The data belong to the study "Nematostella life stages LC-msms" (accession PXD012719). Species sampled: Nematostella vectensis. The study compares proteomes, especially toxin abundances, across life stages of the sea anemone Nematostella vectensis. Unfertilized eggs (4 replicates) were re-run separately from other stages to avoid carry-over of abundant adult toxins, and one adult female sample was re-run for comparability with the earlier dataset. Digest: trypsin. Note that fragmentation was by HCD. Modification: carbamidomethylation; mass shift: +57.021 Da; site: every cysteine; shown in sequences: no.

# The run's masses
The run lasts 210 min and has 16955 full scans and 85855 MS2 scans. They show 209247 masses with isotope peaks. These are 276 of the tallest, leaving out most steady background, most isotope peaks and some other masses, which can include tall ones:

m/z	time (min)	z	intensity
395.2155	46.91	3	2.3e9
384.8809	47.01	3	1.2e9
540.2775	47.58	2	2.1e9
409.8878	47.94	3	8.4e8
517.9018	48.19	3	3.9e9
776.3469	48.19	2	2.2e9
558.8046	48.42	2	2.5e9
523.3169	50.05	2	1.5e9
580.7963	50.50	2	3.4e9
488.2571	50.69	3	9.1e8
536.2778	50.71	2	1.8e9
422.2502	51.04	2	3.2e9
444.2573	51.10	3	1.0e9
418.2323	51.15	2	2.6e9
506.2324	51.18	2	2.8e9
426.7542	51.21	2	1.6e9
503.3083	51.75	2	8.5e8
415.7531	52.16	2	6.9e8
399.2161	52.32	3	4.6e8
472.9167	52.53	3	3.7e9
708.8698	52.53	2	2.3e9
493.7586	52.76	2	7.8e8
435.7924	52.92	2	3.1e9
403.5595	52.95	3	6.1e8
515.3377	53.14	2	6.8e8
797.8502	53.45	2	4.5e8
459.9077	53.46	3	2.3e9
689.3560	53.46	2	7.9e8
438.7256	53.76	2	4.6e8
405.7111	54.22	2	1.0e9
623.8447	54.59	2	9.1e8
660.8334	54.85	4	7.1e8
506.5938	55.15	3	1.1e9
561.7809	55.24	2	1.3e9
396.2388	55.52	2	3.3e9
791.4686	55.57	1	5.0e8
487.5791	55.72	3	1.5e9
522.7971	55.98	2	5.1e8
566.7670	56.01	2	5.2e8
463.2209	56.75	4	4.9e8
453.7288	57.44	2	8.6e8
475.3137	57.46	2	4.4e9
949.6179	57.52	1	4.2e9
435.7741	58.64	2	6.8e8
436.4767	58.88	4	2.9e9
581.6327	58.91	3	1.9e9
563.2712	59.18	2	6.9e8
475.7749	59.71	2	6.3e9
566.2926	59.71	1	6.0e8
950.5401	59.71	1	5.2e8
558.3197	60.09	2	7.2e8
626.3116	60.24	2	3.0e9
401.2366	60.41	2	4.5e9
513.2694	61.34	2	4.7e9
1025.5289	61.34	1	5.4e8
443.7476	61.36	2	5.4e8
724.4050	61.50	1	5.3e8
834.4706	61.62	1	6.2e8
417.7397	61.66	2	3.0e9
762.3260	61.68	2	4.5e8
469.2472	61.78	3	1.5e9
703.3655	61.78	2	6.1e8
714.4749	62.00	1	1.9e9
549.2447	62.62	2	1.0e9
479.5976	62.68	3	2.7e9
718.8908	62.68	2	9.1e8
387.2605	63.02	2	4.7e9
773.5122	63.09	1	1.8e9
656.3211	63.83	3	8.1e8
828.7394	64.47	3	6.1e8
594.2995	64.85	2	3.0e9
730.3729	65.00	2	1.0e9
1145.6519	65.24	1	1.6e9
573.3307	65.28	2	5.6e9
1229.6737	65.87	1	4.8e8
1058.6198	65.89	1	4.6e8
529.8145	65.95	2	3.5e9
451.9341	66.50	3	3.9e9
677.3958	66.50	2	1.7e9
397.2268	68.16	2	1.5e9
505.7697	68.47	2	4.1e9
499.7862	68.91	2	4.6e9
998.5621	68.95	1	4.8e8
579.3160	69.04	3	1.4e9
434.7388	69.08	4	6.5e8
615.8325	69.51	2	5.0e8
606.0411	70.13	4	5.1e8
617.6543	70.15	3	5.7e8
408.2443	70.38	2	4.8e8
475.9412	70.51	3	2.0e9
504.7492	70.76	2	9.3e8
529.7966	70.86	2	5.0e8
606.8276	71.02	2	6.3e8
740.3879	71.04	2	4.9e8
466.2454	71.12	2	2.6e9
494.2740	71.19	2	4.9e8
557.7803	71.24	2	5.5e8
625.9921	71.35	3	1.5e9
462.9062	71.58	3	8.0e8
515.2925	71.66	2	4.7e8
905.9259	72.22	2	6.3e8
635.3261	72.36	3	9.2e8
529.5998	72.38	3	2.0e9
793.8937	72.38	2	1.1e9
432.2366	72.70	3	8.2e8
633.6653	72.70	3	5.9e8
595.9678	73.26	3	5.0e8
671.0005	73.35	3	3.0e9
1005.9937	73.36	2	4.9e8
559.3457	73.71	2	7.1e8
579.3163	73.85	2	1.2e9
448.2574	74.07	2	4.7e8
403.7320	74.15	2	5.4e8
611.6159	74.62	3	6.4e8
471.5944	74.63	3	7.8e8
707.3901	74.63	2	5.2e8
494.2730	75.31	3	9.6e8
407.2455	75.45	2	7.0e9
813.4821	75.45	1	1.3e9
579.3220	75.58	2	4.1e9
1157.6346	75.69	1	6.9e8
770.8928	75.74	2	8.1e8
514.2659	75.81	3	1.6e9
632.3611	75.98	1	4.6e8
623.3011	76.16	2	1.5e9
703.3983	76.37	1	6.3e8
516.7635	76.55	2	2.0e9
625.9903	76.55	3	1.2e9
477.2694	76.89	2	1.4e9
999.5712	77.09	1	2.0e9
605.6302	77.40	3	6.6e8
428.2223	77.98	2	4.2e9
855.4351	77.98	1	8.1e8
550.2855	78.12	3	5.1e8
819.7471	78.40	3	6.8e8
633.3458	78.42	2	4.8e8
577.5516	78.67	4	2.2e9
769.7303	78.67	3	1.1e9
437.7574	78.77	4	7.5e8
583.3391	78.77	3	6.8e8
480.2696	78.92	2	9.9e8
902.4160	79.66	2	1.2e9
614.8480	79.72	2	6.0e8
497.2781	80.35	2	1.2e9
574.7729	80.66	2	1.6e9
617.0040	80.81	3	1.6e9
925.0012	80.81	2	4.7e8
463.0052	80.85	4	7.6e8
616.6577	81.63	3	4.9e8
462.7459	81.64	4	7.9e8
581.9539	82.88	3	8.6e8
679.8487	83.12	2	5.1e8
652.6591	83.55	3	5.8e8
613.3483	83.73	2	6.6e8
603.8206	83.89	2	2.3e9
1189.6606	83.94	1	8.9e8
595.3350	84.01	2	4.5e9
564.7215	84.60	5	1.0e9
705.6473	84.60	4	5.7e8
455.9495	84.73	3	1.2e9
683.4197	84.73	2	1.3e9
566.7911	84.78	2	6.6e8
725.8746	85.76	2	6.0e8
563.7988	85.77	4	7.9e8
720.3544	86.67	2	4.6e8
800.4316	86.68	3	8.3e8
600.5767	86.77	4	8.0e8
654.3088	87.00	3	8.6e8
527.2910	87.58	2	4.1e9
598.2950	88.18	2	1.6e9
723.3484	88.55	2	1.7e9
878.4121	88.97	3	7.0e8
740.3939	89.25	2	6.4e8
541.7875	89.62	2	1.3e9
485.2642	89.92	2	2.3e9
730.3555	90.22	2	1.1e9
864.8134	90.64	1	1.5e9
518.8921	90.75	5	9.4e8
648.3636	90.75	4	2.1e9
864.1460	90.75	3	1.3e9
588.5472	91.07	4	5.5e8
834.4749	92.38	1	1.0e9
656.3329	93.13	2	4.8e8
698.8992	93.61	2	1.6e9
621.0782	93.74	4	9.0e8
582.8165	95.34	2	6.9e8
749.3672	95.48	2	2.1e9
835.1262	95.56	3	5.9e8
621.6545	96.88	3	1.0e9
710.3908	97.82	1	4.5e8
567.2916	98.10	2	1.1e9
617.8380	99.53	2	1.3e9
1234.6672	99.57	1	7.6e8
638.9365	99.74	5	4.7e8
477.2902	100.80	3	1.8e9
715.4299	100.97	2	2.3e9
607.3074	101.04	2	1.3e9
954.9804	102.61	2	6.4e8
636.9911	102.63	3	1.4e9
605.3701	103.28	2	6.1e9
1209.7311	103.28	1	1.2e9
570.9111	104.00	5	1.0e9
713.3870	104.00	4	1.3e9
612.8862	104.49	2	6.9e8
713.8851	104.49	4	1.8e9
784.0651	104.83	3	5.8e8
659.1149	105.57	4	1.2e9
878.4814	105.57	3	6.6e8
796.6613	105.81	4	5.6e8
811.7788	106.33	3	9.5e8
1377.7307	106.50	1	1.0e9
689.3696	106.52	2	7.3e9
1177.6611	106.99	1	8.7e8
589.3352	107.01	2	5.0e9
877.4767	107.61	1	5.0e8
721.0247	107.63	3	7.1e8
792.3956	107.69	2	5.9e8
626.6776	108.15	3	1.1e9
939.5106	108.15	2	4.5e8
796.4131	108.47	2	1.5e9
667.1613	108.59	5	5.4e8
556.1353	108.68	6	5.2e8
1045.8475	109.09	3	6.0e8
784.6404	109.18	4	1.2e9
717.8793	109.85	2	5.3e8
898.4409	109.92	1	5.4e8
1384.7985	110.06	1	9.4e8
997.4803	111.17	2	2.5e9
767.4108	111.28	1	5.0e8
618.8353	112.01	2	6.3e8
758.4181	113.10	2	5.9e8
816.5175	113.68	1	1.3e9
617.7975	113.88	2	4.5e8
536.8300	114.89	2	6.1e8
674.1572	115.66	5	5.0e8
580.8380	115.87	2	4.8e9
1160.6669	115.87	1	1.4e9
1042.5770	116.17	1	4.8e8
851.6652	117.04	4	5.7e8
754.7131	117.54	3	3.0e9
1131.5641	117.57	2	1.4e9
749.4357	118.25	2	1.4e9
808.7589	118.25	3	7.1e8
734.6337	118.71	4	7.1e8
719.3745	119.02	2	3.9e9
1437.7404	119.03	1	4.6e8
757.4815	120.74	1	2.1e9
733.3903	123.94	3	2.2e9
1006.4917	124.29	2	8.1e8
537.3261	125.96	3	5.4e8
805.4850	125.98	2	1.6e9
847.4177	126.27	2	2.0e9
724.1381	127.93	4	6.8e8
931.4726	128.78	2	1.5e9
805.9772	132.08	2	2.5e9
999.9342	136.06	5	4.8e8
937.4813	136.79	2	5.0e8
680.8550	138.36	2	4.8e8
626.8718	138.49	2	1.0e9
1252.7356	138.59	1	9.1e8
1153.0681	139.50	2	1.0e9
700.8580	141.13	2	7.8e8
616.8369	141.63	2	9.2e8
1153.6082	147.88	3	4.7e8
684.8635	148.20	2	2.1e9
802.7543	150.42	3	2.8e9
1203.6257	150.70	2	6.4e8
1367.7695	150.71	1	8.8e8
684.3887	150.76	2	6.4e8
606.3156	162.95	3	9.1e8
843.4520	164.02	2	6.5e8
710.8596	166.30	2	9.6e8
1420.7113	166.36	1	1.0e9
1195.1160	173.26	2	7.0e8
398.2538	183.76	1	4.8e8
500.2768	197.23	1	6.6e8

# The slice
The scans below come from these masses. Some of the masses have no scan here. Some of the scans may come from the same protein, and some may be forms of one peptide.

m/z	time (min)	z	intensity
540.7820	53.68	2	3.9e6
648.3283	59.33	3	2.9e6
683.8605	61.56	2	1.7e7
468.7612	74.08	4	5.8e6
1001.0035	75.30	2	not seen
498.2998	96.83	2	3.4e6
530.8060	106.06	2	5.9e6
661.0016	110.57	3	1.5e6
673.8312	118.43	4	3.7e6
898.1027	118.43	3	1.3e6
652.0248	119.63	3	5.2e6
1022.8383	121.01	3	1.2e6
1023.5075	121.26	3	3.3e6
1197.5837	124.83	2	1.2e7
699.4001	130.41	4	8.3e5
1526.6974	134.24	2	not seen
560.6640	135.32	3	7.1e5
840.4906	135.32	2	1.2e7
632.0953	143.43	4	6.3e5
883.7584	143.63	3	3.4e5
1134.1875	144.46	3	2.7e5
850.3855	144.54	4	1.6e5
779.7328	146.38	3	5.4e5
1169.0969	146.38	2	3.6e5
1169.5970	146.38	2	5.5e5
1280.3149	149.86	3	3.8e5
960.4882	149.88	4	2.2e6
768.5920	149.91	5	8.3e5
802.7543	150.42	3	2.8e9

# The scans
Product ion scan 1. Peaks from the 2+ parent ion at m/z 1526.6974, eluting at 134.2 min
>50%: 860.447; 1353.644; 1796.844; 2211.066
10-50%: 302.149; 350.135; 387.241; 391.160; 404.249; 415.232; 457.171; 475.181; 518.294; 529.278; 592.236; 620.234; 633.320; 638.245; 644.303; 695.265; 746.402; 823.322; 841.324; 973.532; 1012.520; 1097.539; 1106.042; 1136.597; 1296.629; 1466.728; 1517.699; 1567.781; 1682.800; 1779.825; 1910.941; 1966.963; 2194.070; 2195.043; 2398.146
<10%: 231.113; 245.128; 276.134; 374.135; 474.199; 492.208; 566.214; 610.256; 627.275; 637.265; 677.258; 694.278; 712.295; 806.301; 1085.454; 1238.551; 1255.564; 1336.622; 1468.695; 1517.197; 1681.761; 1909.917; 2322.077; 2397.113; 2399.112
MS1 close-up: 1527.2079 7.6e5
Sequence: QFDTYGEPFGINDTIGCYINLDNGTVK isolated at M+1 [firm, 99%]
Explained peaks: y4 (404.249), y5 (518.294), y6 (633.320), y7 (746.402), y8 (860.447), y9 (973.532), y10 (1136.597), y11 (1296.629), y12 (1353.644), y13 (1466.728), y14 (1567.781), y15 (1682.800), y16 (1796.844), y17 (1909.917), y18 (1966.963), y20 (2211.066), y20++ (1106.042), y22 (2397.113), b2 (276.134), b3 (391.160), b4 (492.208), b6 (712.295), b7 (841.324), b9 (1085.454), b11 (1255.564), y12-NH3 (1336.622), y16-NH3 (1779.825), y20-NH3 (2194.070), y20-NH3++ (1097.539), y21-H2O (2322.077), b3-NH3 (374.135), b4-H2O (474.199), b4-NH3 (475.181), b5-H2O (637.265), b5-NH3 (638.245), b6-H2O (694.278), b6-NH3 (695.265), b7-H2O (823.322), b11-NH3 (1238.551), parent-H2O++ (1517.197), parent-NH3++ (1517.699), internal-PF (245.128), internal-PFG (302.149), internal-YGE (350.135), internal-PFGI (415.232), internal-PFGIN (529.278), internal-PFGIND (644.303)

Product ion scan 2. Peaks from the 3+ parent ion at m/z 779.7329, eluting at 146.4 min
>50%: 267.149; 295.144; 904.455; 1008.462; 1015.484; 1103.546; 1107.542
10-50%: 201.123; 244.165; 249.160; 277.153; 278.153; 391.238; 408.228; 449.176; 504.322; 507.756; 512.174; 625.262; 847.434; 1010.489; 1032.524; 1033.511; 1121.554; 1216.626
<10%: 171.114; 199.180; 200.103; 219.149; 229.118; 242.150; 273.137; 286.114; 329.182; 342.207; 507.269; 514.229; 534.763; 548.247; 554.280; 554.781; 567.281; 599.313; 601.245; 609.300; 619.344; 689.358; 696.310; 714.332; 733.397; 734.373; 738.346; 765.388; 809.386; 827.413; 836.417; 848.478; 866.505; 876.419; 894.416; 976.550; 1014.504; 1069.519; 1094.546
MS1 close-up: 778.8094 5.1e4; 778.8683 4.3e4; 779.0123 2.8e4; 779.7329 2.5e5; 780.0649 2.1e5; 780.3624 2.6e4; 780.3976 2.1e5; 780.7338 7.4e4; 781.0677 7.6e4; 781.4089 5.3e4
Sequence: FFILDEADGLLAQGNNDLIMK [firm, 99%]
Explained peaks: y2 (278.153), y3 (391.238), y4 (504.322), y5 (619.344), y6 (733.397), y7 (847.434), y8 (904.455), y9 (1032.524), y10 (1103.546), y11 (1216.626), b2 (295.144), b3 (408.228), b6 (765.388), b7 (836.417), b9 (1008.462), b10 (1121.554), y9-H2O (1014.504), y9-NH3 (1015.484), y9-H2O++ (507.756), a2 (267.149), internal-GL (171.114), internal-AQ (200.103), internal-LD-CO (201.123), internal-LD (229.118), internal-GNN (286.114)

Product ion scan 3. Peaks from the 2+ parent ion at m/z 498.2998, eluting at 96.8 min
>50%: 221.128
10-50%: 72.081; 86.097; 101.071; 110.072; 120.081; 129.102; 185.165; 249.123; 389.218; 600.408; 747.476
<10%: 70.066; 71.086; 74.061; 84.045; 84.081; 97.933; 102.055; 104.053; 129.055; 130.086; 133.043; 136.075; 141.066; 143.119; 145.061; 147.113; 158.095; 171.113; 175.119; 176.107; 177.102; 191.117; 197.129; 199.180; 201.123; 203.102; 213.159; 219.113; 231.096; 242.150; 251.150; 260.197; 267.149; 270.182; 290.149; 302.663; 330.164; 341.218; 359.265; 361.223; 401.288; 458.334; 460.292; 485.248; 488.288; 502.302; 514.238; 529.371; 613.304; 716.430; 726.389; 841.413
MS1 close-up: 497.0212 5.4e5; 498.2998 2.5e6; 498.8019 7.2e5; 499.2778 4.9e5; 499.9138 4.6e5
Sequence: TFFAAVVLK [firm, 99%]
Explained peaks: y1 (147.113), y2 (260.197), y3 (359.265), y4 (458.334), y5 (529.371), y6 (600.408), y7 (747.476), b2 (249.123), y1-H2O (129.102), y1-NH3 (130.086), a1 (74.061), a2 (221.128), internal-AV-CO (143.119), internal-AV (171.113), internal-FA-CO (191.117), internal-FA (219.113), internal-AAV (242.150), internal-AVV (270.182), internal-FAA (290.149), internal-AAVV (341.218), internal-FAAV (389.218), imm. V (72.081), imm. K-NH3 (84.081), imm. L/I (86.097), imm. F (120.081)
Likely also present: VLTEVIDLVSHDR (3+, m/z 499.28): y1 (175.119), b2 (213.159), y4 (514.238), y5 (613.304), y6 (726.389), y7 (841.413)

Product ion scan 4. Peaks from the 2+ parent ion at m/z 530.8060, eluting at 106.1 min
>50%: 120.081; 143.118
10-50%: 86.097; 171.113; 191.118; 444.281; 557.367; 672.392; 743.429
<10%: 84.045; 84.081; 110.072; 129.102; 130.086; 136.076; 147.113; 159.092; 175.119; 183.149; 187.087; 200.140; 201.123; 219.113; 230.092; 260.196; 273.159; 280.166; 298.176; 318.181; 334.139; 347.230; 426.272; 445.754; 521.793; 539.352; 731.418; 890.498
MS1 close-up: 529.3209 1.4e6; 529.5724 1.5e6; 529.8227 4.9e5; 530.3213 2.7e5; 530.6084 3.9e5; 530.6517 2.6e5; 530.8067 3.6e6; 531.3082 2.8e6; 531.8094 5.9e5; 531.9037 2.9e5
Sequence: GLFADLPSLK [firm, 99%]
Explained peaks: y1 (147.113), y2 (260.196), y3 (347.230), y4 (444.281), y5 (557.367), y6 (672.392), y7 (743.429), y8 (890.498), y8++ (445.754), b2 (171.113), b3 (318.181), y1-H2O (129.102), y1-NH3 (130.086), y4-H2O (426.272), y5-H2O (539.352), a2 (143.118), internal-FA-CO (191.118), internal-SL (201.123), internal-FA (219.113), internal-LPS-H2O (280.166), internal-LPS (298.176), internal-FAD (334.139), imm. K-NH3 (84.081), imm. L/I (86.097), imm. F (120.081)

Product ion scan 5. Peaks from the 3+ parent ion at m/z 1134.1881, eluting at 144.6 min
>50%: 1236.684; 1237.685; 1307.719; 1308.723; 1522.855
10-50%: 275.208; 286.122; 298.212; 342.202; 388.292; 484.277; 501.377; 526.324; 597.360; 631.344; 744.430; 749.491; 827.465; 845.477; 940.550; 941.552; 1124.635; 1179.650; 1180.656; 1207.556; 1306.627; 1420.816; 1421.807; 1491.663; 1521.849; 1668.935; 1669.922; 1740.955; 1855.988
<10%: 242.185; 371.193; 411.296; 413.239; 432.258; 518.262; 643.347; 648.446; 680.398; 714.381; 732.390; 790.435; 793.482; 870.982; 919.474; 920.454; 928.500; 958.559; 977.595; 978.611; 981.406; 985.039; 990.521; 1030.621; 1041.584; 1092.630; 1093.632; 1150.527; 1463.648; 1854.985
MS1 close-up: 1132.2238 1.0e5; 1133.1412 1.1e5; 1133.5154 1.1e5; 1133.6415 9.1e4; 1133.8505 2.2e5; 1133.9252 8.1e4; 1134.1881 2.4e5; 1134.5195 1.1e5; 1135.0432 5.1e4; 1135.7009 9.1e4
Sequence: ATMIGAQEMDEDREATETLVGCAENLMSAVR isolated at M+2 [good, 90%]
Explained peaks: y4 (432.258), y7 (790.435), y8 (919.474), y9 (990.521), y10 (1150.527), y11 (1207.556), y12 (1306.627), y27++ (1491.663), b3-H2O (286.122), b18-H2O++ (981.406)

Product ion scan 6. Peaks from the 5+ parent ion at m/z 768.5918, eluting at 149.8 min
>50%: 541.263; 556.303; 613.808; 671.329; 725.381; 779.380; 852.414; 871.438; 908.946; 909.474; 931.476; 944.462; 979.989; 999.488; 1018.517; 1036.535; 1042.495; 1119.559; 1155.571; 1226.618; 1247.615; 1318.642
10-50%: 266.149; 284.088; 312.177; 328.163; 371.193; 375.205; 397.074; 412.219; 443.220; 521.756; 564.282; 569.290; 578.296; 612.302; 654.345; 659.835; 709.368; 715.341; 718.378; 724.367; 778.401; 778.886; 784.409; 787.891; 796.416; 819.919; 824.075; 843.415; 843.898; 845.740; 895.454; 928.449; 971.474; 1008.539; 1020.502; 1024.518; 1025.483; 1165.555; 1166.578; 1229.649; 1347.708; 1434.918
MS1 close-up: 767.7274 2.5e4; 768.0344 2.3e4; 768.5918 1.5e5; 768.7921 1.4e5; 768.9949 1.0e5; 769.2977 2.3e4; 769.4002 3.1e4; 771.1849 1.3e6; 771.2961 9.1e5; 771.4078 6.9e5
Sequence: GAVFQTHTAELAPSVQELAALEQQAQTSFIDLMHR isolated at M+1 [firm, 98%]
Explained peaks: y2 (312.177), y3 (443.220), y4 (556.303), y5 (671.329), y6 (784.409), y7 (931.476), y8 (1018.517), y9 (1119.559), y10 (1247.615), y11 (1318.642), y11++ (659.835), y13++ (787.891), y14++ (852.414), y15++ (908.946), y16++ (944.462), y17++ (979.989), y18++ (1036.535), y23+++ (871.438), b4 (375.205), b7++ (371.193), b10 (1042.495), b10++ (521.756), b11 (1155.571), b11++ (578.296), b12 (1226.618), b12++ (613.808), y12-NH3++ (715.341), y13-H2O++ (778.886), y13-NH3++ (779.380), y14-H2O++ (843.415), y14-NH3++ (843.898), y17-NH3++ (971.474), b9-H2O (895.454), b10-NH3 (1025.483), b11-H2O++ (569.290), internal-QQA (328.163), internal-PSVQ (412.219), internal-PSVQE (541.263), internal-PSVQEL (654.345)

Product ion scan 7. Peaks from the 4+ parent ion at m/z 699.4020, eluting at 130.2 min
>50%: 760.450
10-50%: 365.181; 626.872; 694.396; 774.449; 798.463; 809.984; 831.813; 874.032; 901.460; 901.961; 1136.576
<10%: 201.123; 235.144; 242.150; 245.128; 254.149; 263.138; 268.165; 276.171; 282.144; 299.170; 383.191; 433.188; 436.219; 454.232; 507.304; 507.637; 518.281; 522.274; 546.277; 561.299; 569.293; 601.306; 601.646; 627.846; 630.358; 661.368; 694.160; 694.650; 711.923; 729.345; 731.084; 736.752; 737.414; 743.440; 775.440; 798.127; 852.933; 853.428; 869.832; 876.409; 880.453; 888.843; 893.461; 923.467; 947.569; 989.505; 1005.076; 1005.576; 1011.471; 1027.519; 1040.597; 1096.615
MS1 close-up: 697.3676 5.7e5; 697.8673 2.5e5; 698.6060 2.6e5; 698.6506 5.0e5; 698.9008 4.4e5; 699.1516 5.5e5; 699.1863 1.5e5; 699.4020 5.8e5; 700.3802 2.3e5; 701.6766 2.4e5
Sequence: QGITALQADFKVPGLPVAIVEEAIRR isolated at M+3 [good, 90%]
Explained peaks: y11++ (626.872), y13++ (711.923), y14++ (760.450), y14+++ (507.304), y15++ (809.984), y16++ (874.032), y17++ (947.569), y18++ (1005.076), y19++ (1040.597), y20+++ (736.752), y21+++ (774.449), y22+++ (798.127), y23+++ (831.813), b3 (299.170), b3-NH3 (282.144), b4-NH3 (383.191), b5-NH3 (454.232), b9-H2O (880.453), b10-H2O (1027.519), b12-H2O++ (627.846), parent-NH3++++ (694.396), internal-LQ (242.150), internal-VPG (254.149), internal-PGL (268.165), internal-FK (276.171), y14+++ isotope (507.637), parent-NH3++++ isotope (694.650), y22+++ isotope (798.463), y18++ isotope (1005.576)

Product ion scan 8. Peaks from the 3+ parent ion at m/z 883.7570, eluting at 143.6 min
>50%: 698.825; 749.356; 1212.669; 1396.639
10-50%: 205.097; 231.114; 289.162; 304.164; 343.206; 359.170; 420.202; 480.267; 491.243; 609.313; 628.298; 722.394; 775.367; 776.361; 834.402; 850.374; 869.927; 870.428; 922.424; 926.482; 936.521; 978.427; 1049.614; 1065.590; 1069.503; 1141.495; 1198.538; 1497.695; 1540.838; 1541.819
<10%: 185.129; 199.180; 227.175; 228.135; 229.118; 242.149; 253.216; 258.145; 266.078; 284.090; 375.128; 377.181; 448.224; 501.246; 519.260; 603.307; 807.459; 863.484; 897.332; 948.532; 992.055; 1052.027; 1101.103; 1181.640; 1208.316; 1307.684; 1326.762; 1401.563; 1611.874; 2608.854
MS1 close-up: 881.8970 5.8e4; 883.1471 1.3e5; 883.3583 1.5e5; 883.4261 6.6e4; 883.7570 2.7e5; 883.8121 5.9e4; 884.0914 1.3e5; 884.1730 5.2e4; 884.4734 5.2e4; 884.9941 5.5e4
Sequence: unidentified

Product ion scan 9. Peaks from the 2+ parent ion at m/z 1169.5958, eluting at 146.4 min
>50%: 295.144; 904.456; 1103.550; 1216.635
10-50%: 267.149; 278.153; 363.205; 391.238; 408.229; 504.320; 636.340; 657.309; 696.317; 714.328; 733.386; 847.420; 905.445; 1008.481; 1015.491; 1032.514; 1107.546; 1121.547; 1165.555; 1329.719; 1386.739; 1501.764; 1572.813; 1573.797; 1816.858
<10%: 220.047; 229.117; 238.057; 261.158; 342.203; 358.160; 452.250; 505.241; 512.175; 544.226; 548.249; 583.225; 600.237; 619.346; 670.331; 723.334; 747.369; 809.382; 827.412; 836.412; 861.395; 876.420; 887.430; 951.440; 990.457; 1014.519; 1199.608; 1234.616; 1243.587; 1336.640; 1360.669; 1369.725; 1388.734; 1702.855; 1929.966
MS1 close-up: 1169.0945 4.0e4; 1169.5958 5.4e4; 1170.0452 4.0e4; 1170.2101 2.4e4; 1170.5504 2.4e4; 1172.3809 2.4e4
Sequence: FFILDEADGLLAQGNNDLIMK isolated at M+1 [firm, 99%]
Explained peaks: y2 (278.153), y3 (391.238), y4 (504.320), y5 (619.346), y6 (733.386), y7 (847.420), y8 (904.456), y9 (1032.514), y10 (1103.550), y11 (1216.635), y12 (1329.719), y13 (1386.739), y14 (1501.764), y15 (1572.813), y17 (1816.858), y18 (1929.966), b2 (295.144), b3 (408.229), b5 (636.340), b7 (836.412), b8 (951.440), b9 (1008.481), b10 (1121.547), b11 (1234.616), y8-NH3 (887.430), y9-H2O (1014.519), y9-NH3 (1015.491), y11-NH3 (1199.608), y13-NH3 (1369.725), b6-H2O (747.369), b9-H2O (990.457), a2 (267.149), internal-LD (229.117), internal-FI (261.158), internal-ILD (342.203), internal-LDE (358.160)

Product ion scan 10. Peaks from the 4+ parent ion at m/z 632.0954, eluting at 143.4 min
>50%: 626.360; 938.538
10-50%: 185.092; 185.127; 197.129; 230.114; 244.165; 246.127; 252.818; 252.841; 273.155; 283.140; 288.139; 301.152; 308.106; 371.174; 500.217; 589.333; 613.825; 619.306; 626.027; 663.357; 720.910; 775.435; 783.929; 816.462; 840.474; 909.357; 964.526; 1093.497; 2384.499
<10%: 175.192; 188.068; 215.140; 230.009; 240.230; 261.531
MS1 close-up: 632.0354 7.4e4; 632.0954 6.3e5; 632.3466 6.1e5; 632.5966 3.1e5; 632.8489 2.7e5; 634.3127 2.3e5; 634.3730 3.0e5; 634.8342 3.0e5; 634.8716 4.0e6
Sequence: TGAFCLPVIQIVHETIRDALSGK [good, 90%]
Explained peaks: y11++ (613.825), y12++ (663.357), y14++ (783.929), y15++ (840.474), y17++ (938.538), y17+++ (626.027), b3 (230.114), y3-H2O (273.155), y14-NH3++ (775.435), internal-CLP (371.174), y17+++ isotope (626.360)

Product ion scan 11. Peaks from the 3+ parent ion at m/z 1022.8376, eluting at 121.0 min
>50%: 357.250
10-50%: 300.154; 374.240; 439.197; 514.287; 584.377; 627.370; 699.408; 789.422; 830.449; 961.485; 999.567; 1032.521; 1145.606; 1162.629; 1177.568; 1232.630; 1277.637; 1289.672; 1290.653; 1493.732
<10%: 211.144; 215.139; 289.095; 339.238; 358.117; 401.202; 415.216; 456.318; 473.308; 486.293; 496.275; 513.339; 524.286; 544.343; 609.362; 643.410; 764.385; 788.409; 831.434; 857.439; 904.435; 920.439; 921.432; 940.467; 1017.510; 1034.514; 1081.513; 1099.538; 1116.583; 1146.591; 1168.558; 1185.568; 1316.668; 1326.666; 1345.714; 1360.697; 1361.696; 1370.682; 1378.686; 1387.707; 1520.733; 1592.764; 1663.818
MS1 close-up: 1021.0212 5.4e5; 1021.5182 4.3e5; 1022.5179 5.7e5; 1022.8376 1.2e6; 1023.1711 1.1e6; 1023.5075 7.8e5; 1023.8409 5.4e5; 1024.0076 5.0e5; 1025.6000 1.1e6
Sequence: LTAEVLGSNGSSSLASACAGSLAMMDAGVPIK isolated at M+1 [firm, 99%]
Explained peaks: y3 (357.250), y4 (456.318), y5 (513.339), y6 (584.377), y7 (699.408), y8 (830.449), y9 (961.485), y10 (1032.521), y11 (1145.606), y12 (1232.630), y14 (1360.697), y15 (1520.733), b2 (215.139), b4 (415.216), b5 (514.287), b6 (627.370), b14 (1316.668), b15 (1387.707), y3-H2O (339.238), b5-H2O (496.275), b6-H2O (609.362), b13-H2O (1185.568), b15-NH3 (1370.682), a5 (486.293), internal-PI (211.144), internal-CAG (289.095), internal-AEV (300.154), internal-TAEV (401.202), y14 isotope (1361.696)

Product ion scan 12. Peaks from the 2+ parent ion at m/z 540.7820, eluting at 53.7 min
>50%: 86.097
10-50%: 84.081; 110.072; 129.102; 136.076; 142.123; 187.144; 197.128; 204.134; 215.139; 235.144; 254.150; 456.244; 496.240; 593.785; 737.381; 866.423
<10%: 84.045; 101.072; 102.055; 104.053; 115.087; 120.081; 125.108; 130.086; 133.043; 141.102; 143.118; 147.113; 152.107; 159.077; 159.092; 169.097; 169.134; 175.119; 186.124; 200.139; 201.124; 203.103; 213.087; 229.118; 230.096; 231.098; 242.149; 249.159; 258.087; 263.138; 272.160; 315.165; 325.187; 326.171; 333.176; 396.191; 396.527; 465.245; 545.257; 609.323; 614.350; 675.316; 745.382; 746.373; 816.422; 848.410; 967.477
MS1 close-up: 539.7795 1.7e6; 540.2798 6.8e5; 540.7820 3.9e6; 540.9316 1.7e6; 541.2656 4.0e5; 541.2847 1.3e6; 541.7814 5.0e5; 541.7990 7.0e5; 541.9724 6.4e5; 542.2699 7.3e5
Sequence: LTEGAIYEGK [firm, 99%]
Explained peaks: y1 (147.113), y2 (204.134), y3 (333.176), y4 (496.240), y5 (609.323), y7 (737.381), y8 (866.423), y9 (967.477), b2 (215.139), y1-H2O (129.102), y1-NH3 (130.086), y2-H2O (186.124), y3-H2O (315.165), y8-H2O (848.410), b2-H2O (197.128), b3-H2O (326.171), a2 (187.144), internal-TE-CO (203.103), internal-TE-H2O (213.087), internal-TE (231.098), internal-GAI (242.149), imm. E-H2O (84.045), imm. K-NH3 (84.081), imm. L/I (86.097), imm. E (102.055), imm. Y (136.076)

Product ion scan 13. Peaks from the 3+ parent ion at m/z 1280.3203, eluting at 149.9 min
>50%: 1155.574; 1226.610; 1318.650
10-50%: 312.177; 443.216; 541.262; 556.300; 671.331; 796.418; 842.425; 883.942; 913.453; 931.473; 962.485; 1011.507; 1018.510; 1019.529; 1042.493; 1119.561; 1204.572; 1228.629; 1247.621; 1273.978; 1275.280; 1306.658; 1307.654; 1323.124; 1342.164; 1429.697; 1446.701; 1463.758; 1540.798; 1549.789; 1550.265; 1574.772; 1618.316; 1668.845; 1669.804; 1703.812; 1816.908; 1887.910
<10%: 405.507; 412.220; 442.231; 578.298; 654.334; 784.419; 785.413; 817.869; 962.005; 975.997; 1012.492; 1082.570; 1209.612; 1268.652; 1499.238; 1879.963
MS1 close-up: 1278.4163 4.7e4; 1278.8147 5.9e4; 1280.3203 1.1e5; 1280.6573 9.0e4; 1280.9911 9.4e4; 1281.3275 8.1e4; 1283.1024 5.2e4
Sequence: GAVFQTHTAELAPSVQELAALEQQAQTSFIDLMHR isolated at M+1 [firm, 99%]
Explained peaks: y2 (312.177), y3 (443.216), y4 (556.300), y5 (671.331), y6 (784.419), y7 (931.473), y8 (1018.510), y9 (1119.561), y10 (1247.621), y11 (1318.650), y12 (1446.701), y13 (1574.772), y14 (1703.812), y15 (1816.908), y16 (1887.910), y23++ (1306.658), y24++ (1342.164), b8 (842.425), b9 (913.453), b10 (1042.493), b11 (1155.574), b11++ (578.298), b12 (1226.610), b17++ (883.942), b18 (1879.963), b19++ (975.997), b20++ (1011.507), y12-NH3 (1429.697), parent-H2O+++ (1273.978), internal-PSVQ (412.220), internal-QELA (442.231), internal-PSVQE (541.262)

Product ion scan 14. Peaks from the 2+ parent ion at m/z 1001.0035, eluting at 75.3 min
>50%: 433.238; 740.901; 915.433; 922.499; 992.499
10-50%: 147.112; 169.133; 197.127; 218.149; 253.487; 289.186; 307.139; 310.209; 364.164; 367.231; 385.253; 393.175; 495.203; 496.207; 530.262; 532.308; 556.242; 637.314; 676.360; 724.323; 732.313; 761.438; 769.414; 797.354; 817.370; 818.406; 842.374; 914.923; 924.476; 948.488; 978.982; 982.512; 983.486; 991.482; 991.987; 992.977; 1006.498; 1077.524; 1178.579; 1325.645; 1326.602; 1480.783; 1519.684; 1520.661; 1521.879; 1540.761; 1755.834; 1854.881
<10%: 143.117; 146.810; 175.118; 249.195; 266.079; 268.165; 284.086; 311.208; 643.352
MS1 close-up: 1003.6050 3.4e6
Sequence: RGETQVFSTATFGSVGSAAK [firm, 99%]
Explained peaks: y1 (147.112), y2 (218.149), y3 (289.186), y5 (433.238), y6 (532.308), y8 (676.360), y10 (924.476), b7 (818.406), b9 (1006.498), b10 (1077.524), b11 (1178.579), b12 (1325.645), b19 (1854.881), y16-NH3 (1540.761), b10-H2O++ (530.262), parent-H2O++ (991.987), parent-NH3++ (992.499), internal-TFGS (393.175)

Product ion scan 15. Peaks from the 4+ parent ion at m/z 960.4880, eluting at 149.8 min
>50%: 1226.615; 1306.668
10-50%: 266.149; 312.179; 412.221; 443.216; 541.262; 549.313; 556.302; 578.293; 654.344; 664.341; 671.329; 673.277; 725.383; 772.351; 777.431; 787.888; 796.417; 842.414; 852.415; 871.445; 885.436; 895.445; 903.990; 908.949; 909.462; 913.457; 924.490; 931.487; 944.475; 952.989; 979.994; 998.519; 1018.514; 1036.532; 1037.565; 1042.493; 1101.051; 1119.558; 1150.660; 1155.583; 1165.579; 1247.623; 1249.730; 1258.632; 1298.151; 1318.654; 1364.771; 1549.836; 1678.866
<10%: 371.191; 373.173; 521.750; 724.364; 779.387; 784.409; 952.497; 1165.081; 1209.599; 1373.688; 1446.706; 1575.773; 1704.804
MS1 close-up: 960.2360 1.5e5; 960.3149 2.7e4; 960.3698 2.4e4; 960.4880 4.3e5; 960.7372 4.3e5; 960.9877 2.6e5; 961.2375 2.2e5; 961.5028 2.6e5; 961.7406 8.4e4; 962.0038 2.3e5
Sequence: GAVFQTHTAELAPSVQELAALEQQAQTSFIDLMHR isolated at M+1 [firm, 99%]
Explained peaks: y2 (312.179), y3 (443.216), y4 (556.302), y5 (671.329), y6 (784.409), y7 (931.487), y8 (1018.514), y9 (1119.558), y10 (1247.623), y11 (1318.654), y12 (1446.706), y13++ (787.888), y14++ (852.415), y15++ (908.949), y16++ (944.475), y17++ (979.994), y18++ (1036.532), y19++ (1101.051), y20++ (1165.081), y23++ (1306.668), y23+++ (871.445), b7++ (371.191), b8 (842.414), b9 (913.457), b10 (1042.493), b10++ (521.750), b11 (1155.583), b11++ (578.293), b12 (1226.615), y13-NH3++ (779.387), y23-NH3++ (1298.151), b9-H2O (895.445), b12-NH3 (1209.599), b30-NH3++ (1575.773), internal-PSVQ (412.221), internal-PSVQE (541.262), internal-PSVQEL (654.344), y20++ isotope (1165.579)

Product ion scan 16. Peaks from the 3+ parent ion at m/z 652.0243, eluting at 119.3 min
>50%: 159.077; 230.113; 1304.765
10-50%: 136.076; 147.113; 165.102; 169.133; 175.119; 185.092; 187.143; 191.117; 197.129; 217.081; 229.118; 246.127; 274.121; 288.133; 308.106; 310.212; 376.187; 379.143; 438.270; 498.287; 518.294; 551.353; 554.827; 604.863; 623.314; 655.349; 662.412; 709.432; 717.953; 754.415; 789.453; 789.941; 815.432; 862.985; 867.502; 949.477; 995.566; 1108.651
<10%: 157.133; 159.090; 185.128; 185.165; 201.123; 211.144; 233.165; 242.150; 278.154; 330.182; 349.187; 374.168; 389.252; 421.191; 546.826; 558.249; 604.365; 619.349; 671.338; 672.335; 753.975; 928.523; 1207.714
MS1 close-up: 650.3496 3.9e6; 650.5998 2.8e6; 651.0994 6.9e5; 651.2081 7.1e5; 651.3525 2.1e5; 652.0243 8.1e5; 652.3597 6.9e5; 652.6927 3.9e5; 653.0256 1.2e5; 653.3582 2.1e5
Against scan 10, this peptide measures about 571.30 Da lighter. The peaks in common include scan 10's b3. Moved by the same mass, divided by the ion's charge: scan 10's y14++ to 498.287 (y8++ here), y15++ to 554.827 (y9++ here).
Sequence: TGAFCLPVIQIVHETIR [firm, 99%]
Explained peaks: y1 (175.119), y3 (389.252), y4 (518.294), y5 (655.349), y6 (754.415), y7 (867.502), y8 (995.566), y8++ (498.287), y9 (1108.651), y9++ (554.827), y10 (1207.714), y10++ (604.365), y11 (1304.765), y12++ (709.432), y13++ (789.453), y14++ (862.985), b2 (159.077), b3 (230.113), internal-PV-CO (169.133), internal-PV (197.129), internal-LP (211.144), internal-IQ (242.150), internal-CL-CO (246.127), internal-CL (274.121), internal-FC (308.106), internal-LPV (310.212), internal-AFC (379.143), internal-FCL (421.191), internal-PVIQ (438.270), internal-PVIQI (551.353)

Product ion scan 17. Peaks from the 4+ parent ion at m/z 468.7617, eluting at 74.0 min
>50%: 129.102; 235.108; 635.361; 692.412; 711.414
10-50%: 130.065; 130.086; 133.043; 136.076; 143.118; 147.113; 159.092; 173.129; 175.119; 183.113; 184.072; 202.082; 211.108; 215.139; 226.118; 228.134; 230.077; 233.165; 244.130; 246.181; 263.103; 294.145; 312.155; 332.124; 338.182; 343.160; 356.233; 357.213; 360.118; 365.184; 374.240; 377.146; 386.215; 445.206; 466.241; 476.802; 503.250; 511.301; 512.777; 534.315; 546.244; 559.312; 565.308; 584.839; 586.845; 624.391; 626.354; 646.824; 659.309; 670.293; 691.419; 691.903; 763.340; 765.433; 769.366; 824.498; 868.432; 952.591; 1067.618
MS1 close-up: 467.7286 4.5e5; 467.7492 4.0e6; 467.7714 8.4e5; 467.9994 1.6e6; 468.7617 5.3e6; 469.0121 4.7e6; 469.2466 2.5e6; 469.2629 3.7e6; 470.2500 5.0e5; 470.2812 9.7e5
Sequence: LNDFITTDKISLHQVK [firm, 99%]
Explained peaks: y1 (147.113), y2 (246.181), y3 (374.240), y4 (511.301), y6 (711.414), y7 (824.498), y8 (952.591), y8++ (476.802), y9 (1067.618), y9++ (534.315), y10++ (584.839), y11++ (635.361), y12++ (691.903), y13++ (765.433), b2 (228.134), b3 (343.160), y1-H2O (129.102), y1-NH3 (130.086), y3-NH3 (357.213), y11-H2O++ (626.354), b2-NH3 (211.108), internal-SLH (338.182), internal-NDF (377.146), internal-SLHQ (466.241)

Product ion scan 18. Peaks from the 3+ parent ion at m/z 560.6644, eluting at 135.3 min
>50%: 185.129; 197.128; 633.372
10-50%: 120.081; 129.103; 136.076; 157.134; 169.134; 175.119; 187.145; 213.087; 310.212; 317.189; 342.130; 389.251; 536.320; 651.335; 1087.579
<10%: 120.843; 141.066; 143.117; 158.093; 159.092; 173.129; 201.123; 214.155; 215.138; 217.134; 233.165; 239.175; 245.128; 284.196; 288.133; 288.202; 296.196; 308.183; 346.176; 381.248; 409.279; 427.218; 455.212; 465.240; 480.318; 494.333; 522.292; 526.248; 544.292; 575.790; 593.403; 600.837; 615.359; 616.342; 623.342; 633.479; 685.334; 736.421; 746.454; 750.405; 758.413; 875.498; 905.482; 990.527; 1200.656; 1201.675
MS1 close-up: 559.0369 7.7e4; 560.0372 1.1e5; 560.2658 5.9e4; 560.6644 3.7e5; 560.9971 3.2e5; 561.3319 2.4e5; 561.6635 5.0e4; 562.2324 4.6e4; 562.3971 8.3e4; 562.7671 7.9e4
Sequence: ALVPVLPDELPFTLR [firm, 99%]
Explained peaks: y1 (175.119), y2 (288.202), y3 (389.251), y4 (536.320), y5 (633.372), y5++ (317.189), y6 (746.454), y7 (875.498), y8 (990.527), y9 (1087.579), y9++ (544.292), y10 (1200.656), y10++ (600.837), b2 (185.129), b3 (284.196), b4 (381.248), b5 (480.318), b6 (593.403), y1-NH3 (158.093), y5-H2O (615.359), y5-NH3 (616.342), y5-H2O++ (308.183), a2 (157.134), internal-VP-CO (169.134), internal-TL-CO (187.145), internal-VP (197.128), internal-PD (213.087), internal-TL (215.138), internal-PF-CO (217.134), internal-PF (245.128), internal-VPV (296.196), internal-LVP (310.212), internal-PDE (342.130), internal-PFT (346.176), internal-LVPV (409.279), internal-LPDE (455.212), internal-PVLPD (522.292), internal-PVLPDE (651.335), imm. F (120.081)

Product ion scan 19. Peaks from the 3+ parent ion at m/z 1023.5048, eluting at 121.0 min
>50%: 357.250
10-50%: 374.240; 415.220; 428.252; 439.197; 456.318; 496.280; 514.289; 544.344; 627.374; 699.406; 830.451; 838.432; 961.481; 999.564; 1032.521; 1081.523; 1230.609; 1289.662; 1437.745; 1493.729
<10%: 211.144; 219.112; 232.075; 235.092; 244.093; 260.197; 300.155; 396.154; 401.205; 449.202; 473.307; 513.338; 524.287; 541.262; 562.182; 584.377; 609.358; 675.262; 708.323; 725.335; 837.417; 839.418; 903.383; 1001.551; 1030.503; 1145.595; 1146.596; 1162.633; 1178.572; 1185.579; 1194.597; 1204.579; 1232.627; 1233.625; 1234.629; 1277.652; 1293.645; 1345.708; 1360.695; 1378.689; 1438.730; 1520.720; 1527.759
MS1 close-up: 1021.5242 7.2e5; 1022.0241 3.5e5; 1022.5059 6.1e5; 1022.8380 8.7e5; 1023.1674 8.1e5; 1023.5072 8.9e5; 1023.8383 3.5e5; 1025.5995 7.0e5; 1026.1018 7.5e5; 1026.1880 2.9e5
Sequence: LTAEVLGSNGSSSLASACAGSLAMMDAGVPIK isolated at M+3 [tentative, 60%] or LTAEVLGSN[Deamidated]GSSSLASACAGSLAMMDAGVPIK isolated at M+2 [tentative, 40%]
The 1 Da shift has two readings: isotope or deamidation.
Explained peaks under the best match: y2 (260.197), y3 (357.250), y4 (456.318), y5 (513.338), y6 (584.377), y7 (699.406), y8 (830.451), y9 (961.481), y10 (1032.521), y11 (1145.595), y12 (1232.627), y13 (1289.662), y14 (1360.695), y15 (1520.720), b4 (415.220), b5 (514.289), b6 (627.374), b5-H2O (496.280), b6-H2O (609.358), b13-H2O (1185.579), b17-H2O (1527.759), internal-PI (211.144), internal-AC (232.075), internal-DAG (244.093), internal-AEV (300.155), internal-TAEV (401.205), y11 isotope (1146.596), y12 isotope (1233.625), y12 2nd isotope (1234.629)

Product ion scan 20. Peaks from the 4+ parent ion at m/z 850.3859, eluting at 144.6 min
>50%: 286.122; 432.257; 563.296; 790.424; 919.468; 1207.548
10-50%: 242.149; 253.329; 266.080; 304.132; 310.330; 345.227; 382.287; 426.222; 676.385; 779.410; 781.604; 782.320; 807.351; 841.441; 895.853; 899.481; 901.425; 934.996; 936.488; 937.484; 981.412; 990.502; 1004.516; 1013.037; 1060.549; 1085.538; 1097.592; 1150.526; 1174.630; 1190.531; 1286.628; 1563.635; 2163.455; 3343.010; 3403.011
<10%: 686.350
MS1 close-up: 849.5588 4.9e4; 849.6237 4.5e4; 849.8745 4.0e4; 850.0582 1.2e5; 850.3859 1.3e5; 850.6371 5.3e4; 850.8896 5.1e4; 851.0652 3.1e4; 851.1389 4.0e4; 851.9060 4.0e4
Sequence: ATMIGAQEMDEDREATETLVGCAENLMSAVR [good, 90%]
Explained peaks: y3 (345.227), y4 (432.257), y5 (563.296), y6 (676.385), y7 (790.424), y8 (919.468), y9 (990.502), y10 (1150.526), y11 (1207.548), b3 (304.132), y11-NH3 (1190.531), b3-H2O (286.122), b18-H2O++ (981.412), internal-IGA (242.149)

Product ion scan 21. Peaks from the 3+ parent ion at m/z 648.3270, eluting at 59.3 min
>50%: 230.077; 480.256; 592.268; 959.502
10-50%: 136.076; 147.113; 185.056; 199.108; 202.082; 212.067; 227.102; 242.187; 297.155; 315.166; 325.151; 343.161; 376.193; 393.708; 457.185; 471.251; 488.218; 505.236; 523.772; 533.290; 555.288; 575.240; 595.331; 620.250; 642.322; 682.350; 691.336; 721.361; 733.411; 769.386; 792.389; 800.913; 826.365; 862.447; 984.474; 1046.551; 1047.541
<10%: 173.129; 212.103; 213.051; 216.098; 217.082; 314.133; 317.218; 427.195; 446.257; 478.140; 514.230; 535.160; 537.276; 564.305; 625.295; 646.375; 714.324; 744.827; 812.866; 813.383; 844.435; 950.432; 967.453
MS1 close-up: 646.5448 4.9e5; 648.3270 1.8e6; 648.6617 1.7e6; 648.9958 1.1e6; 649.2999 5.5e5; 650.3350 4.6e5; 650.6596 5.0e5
Sequence: DNIKPNSQSPESLSEAVK [firm, 99%]
Explained peaks: y1 (147.113), y3 (317.218), y4 (446.257), y5 (533.290), y6 (646.375), y7 (733.411), y8 (862.447), y9 (959.502), y9++ (480.256), y10++ (523.772), y15++ (800.913), b2 (230.077), b3 (343.161), b4 (471.251), b6 (682.350), b7 (769.386), b9 (984.474), y8-H2O (844.435), y15-NH3++ (792.389), b2-H2O (212.067), b2-NH3 (213.051), b3-H2O (325.151), b7-H2O++ (376.193), b9-NH3 (967.453), a2 (202.082), a3 (315.166), parent-H2O+++ (642.322), internal-PE-CO (199.108), internal-PN (212.103), internal-SQ (216.098), internal-ES (217.082), internal-PE (227.102), internal-IK (242.187), internal-SPE (314.133), internal-PNSQ (427.195)

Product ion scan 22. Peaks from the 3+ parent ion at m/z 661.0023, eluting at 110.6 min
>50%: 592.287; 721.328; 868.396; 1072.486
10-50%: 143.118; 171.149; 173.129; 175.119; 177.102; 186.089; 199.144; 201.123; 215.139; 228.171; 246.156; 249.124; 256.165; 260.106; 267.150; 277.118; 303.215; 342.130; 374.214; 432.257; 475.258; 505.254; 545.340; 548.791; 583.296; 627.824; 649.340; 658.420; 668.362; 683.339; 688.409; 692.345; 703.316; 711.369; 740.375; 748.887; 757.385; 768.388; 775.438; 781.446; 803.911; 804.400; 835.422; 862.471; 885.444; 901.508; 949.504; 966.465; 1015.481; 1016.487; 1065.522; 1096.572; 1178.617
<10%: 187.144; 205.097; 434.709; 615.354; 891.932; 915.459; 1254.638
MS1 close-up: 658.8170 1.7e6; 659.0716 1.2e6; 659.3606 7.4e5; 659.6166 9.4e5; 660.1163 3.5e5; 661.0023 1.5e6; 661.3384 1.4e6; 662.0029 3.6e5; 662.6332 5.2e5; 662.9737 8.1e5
Sequence: VVKPEDIQGFFESMQAR [firm, 99%]
Explained peaks: y1 (175.119), y2 (246.156), y3 (374.214), y4 (505.254), y5 (592.287), y6 (721.328), y7 (868.396), y9 (1072.486), y15++ (891.932), b2 (199.144), b6 (668.362), b7 (781.446), b14++ (804.400), y6-H2O (703.316), b9-NH3 (949.504), b9-NH3++ (475.258), b10-NH3 (1096.572), b10-NH3++ (548.791), a2 (171.149), internal-GF-CO (177.102), internal-QG (186.089), internal-GF (205.097), internal-VK (228.171), internal-FE-CO (249.124), internal-MQ (260.106), internal-FE (277.118), internal-PED (342.130)

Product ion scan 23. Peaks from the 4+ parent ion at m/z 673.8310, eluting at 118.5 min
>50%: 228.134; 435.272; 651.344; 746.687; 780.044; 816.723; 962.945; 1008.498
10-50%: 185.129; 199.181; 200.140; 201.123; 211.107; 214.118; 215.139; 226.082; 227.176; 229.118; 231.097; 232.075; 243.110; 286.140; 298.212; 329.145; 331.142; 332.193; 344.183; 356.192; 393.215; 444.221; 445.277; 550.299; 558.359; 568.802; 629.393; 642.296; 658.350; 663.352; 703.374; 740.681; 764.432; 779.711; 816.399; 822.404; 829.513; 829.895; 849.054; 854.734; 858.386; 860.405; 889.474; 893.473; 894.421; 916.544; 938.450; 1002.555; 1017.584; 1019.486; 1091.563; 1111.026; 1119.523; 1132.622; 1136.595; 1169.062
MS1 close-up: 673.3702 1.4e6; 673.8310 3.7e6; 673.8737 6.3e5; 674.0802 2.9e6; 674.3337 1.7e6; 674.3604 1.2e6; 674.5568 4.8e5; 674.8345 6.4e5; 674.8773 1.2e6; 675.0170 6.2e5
Sequence: INQVEALHEYNNMKDELTDFLR [firm, 99%]
Explained peaks: y3 (435.272), y4 (550.299), y5 (651.344), y6 (764.432), y7 (893.473), y8 (1008.498), y9 (1136.595), y9++ (568.802), y13++ (829.895), y14++ (894.421), y15++ (962.945), y15+++ (642.296), y16++ (1019.486), y18++ (1119.523), y18+++ (746.687), y19++ (1169.062), y19+++ (779.711), y20+++ (822.404), y21+++ (860.405), b2 (228.134), b3 (356.192), y18-NH3++ (1111.026), b2-NH3 (211.107), a2 (200.140), internal-AL (185.129), internal-VE-CO (201.123), internal-LT (215.139), internal-VE (229.118), internal-NQ (243.110), y19+++ isotope (780.044)
Likely also present: TELISVADLWAK (2+, m/z 673.38): b2 (231.097), b3 (344.183), y6 (703.374), y8 (889.474), y9 (1002.555)

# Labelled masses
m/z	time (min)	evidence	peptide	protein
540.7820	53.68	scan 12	LTEGAIYEGK	polyribonucleotide nucleotidyltransferase (A7RP27)
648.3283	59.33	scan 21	DNIKPNSQSPESLSEAVK	ATP-dependent RNA helicase (A7RMK9)
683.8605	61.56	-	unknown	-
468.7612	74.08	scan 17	LNDFITTDKISLHQVK	ATP-dependent RNA helicase (A7RMK9)
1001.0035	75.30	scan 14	RGETQVFSTATFGSVGSAAK	polyribonucleotide nucleotidyltransferase (A7RP27)
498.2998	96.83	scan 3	TFFAAVVLK	ATP-dependent RNA helicase (A7RMK9)
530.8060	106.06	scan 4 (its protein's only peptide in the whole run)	GLFADLPSLK	DUF1772-domain-containing protein (A7SRF8) (rests on one peptide)
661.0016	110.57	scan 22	VVKPEDIQGFFESMQAR	Putative E3 ubiquitin-protein ligase UBR7 (A7SDR6)
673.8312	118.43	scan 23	INQVEALHEYNNMKDELTDFLR	Putative E3 ubiquitin-protein ligase UBR7 (A7SDR6)
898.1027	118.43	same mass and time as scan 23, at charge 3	INQVEALHEYNNMKDELTDFLR	Putative E3 ubiquitin-protein ligase UBR7 (A7SDR6)
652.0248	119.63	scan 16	TGAFCLPVIQIVHETIR	ATP-dependent RNA helicase (A7RMK9)
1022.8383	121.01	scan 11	LTAEVLGSNGSSSLASACAGSLAMMDAGVPIK isolated at M+1	polyribonucleotide nucleotidyltransferase (A7RP27)
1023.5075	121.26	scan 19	LTAEVLGSNGSSSLASACAGSLAMMDAGVPIK isolated at M+3 (uncertain)	polyribonucleotide nucleotidyltransferase (A7RP27)
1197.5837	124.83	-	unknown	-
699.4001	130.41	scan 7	QGITALQADFKVPGLPVAIVEEAIRR isolated at M+3	polyribonucleotide nucleotidyltransferase (A7RP27)
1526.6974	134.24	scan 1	QFDTYGEPFGINDTIGCYINLDNGTVK isolated at M+1	ATP-dependent RNA helicase (A7RMK9)
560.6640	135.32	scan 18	ALVPVLPDELPFTLR	polyribonucleotide nucleotidyltransferase (A7RP27)
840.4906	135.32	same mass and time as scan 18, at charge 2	ALVPVLPDELPFTLR	polyribonucleotide nucleotidyltransferase (A7RP27)
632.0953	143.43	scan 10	TGAFCLPVIQIVHETIRDALSGK	ATP-dependent RNA helicase (A7RMK9)
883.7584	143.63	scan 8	unknown	-
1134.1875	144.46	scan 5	ATMIGAQEMDEDREATETLVGCAENLMSAVR isolated at M+2	Vinculin (A7SKI3)
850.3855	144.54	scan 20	ATMIGAQEMDEDREATETLVGCAENLMSAVR	Vinculin (A7SKI3)
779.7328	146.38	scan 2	FFILDEADGLLAQGNNDLIMK	ATP-dependent RNA helicase (A7RMK9)
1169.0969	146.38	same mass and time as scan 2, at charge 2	FFILDEADGLLAQGNNDLIMK	ATP-dependent RNA helicase (A7RMK9)
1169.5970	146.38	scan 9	FFILDEADGLLAQGNNDLIMK isolated at M+1	ATP-dependent RNA helicase (A7RMK9)
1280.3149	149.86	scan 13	GAVFQTHTAELAPSVQELAALEQQAQTSFIDLMHR isolated at M+1	ATP-dependent RNA helicase (A7RMK9)
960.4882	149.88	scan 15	GAVFQTHTAELAPSVQELAALEQQAQTSFIDLMHR isolated at M+1	ATP-dependent RNA helicase (A7RMK9)
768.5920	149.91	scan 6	GAVFQTHTAELAPSVQELAALEQQAQTSFIDLMHR isolated at M+1	ATP-dependent RNA helicase (A7RMK9)
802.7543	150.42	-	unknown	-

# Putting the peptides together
- Scans 1, 2, 3, 6, 9, 10, 13, 15, 16, 17 and 21: 8 peptides of ATP-dependent RNA helicase (NEMVEDRAFT_v1g199320, A7RMK9). These scans cover residues 54-76, 191-217, 239-247, 364-400, 514-531 and 827-861 of its 867 residues.
- Scans 7, 11, 12, 14, 18 and 19: 5 peptides of polyribonucleotide nucleotidyltransferase (NEMVEDRAFT_v1g30443, A7RP27). These scans cover residues 335-354, 405-451, 503-528 and 632-641 of its 710 residues.
- Scans 22 and 23: 2 peptides of Putative E3 ubiquitin-protein ligase UBR7 (NEMVEDRAFT_v1g114533, A7SDR6). These scans cover residues 355-376 and 384-400 of its 416 residues.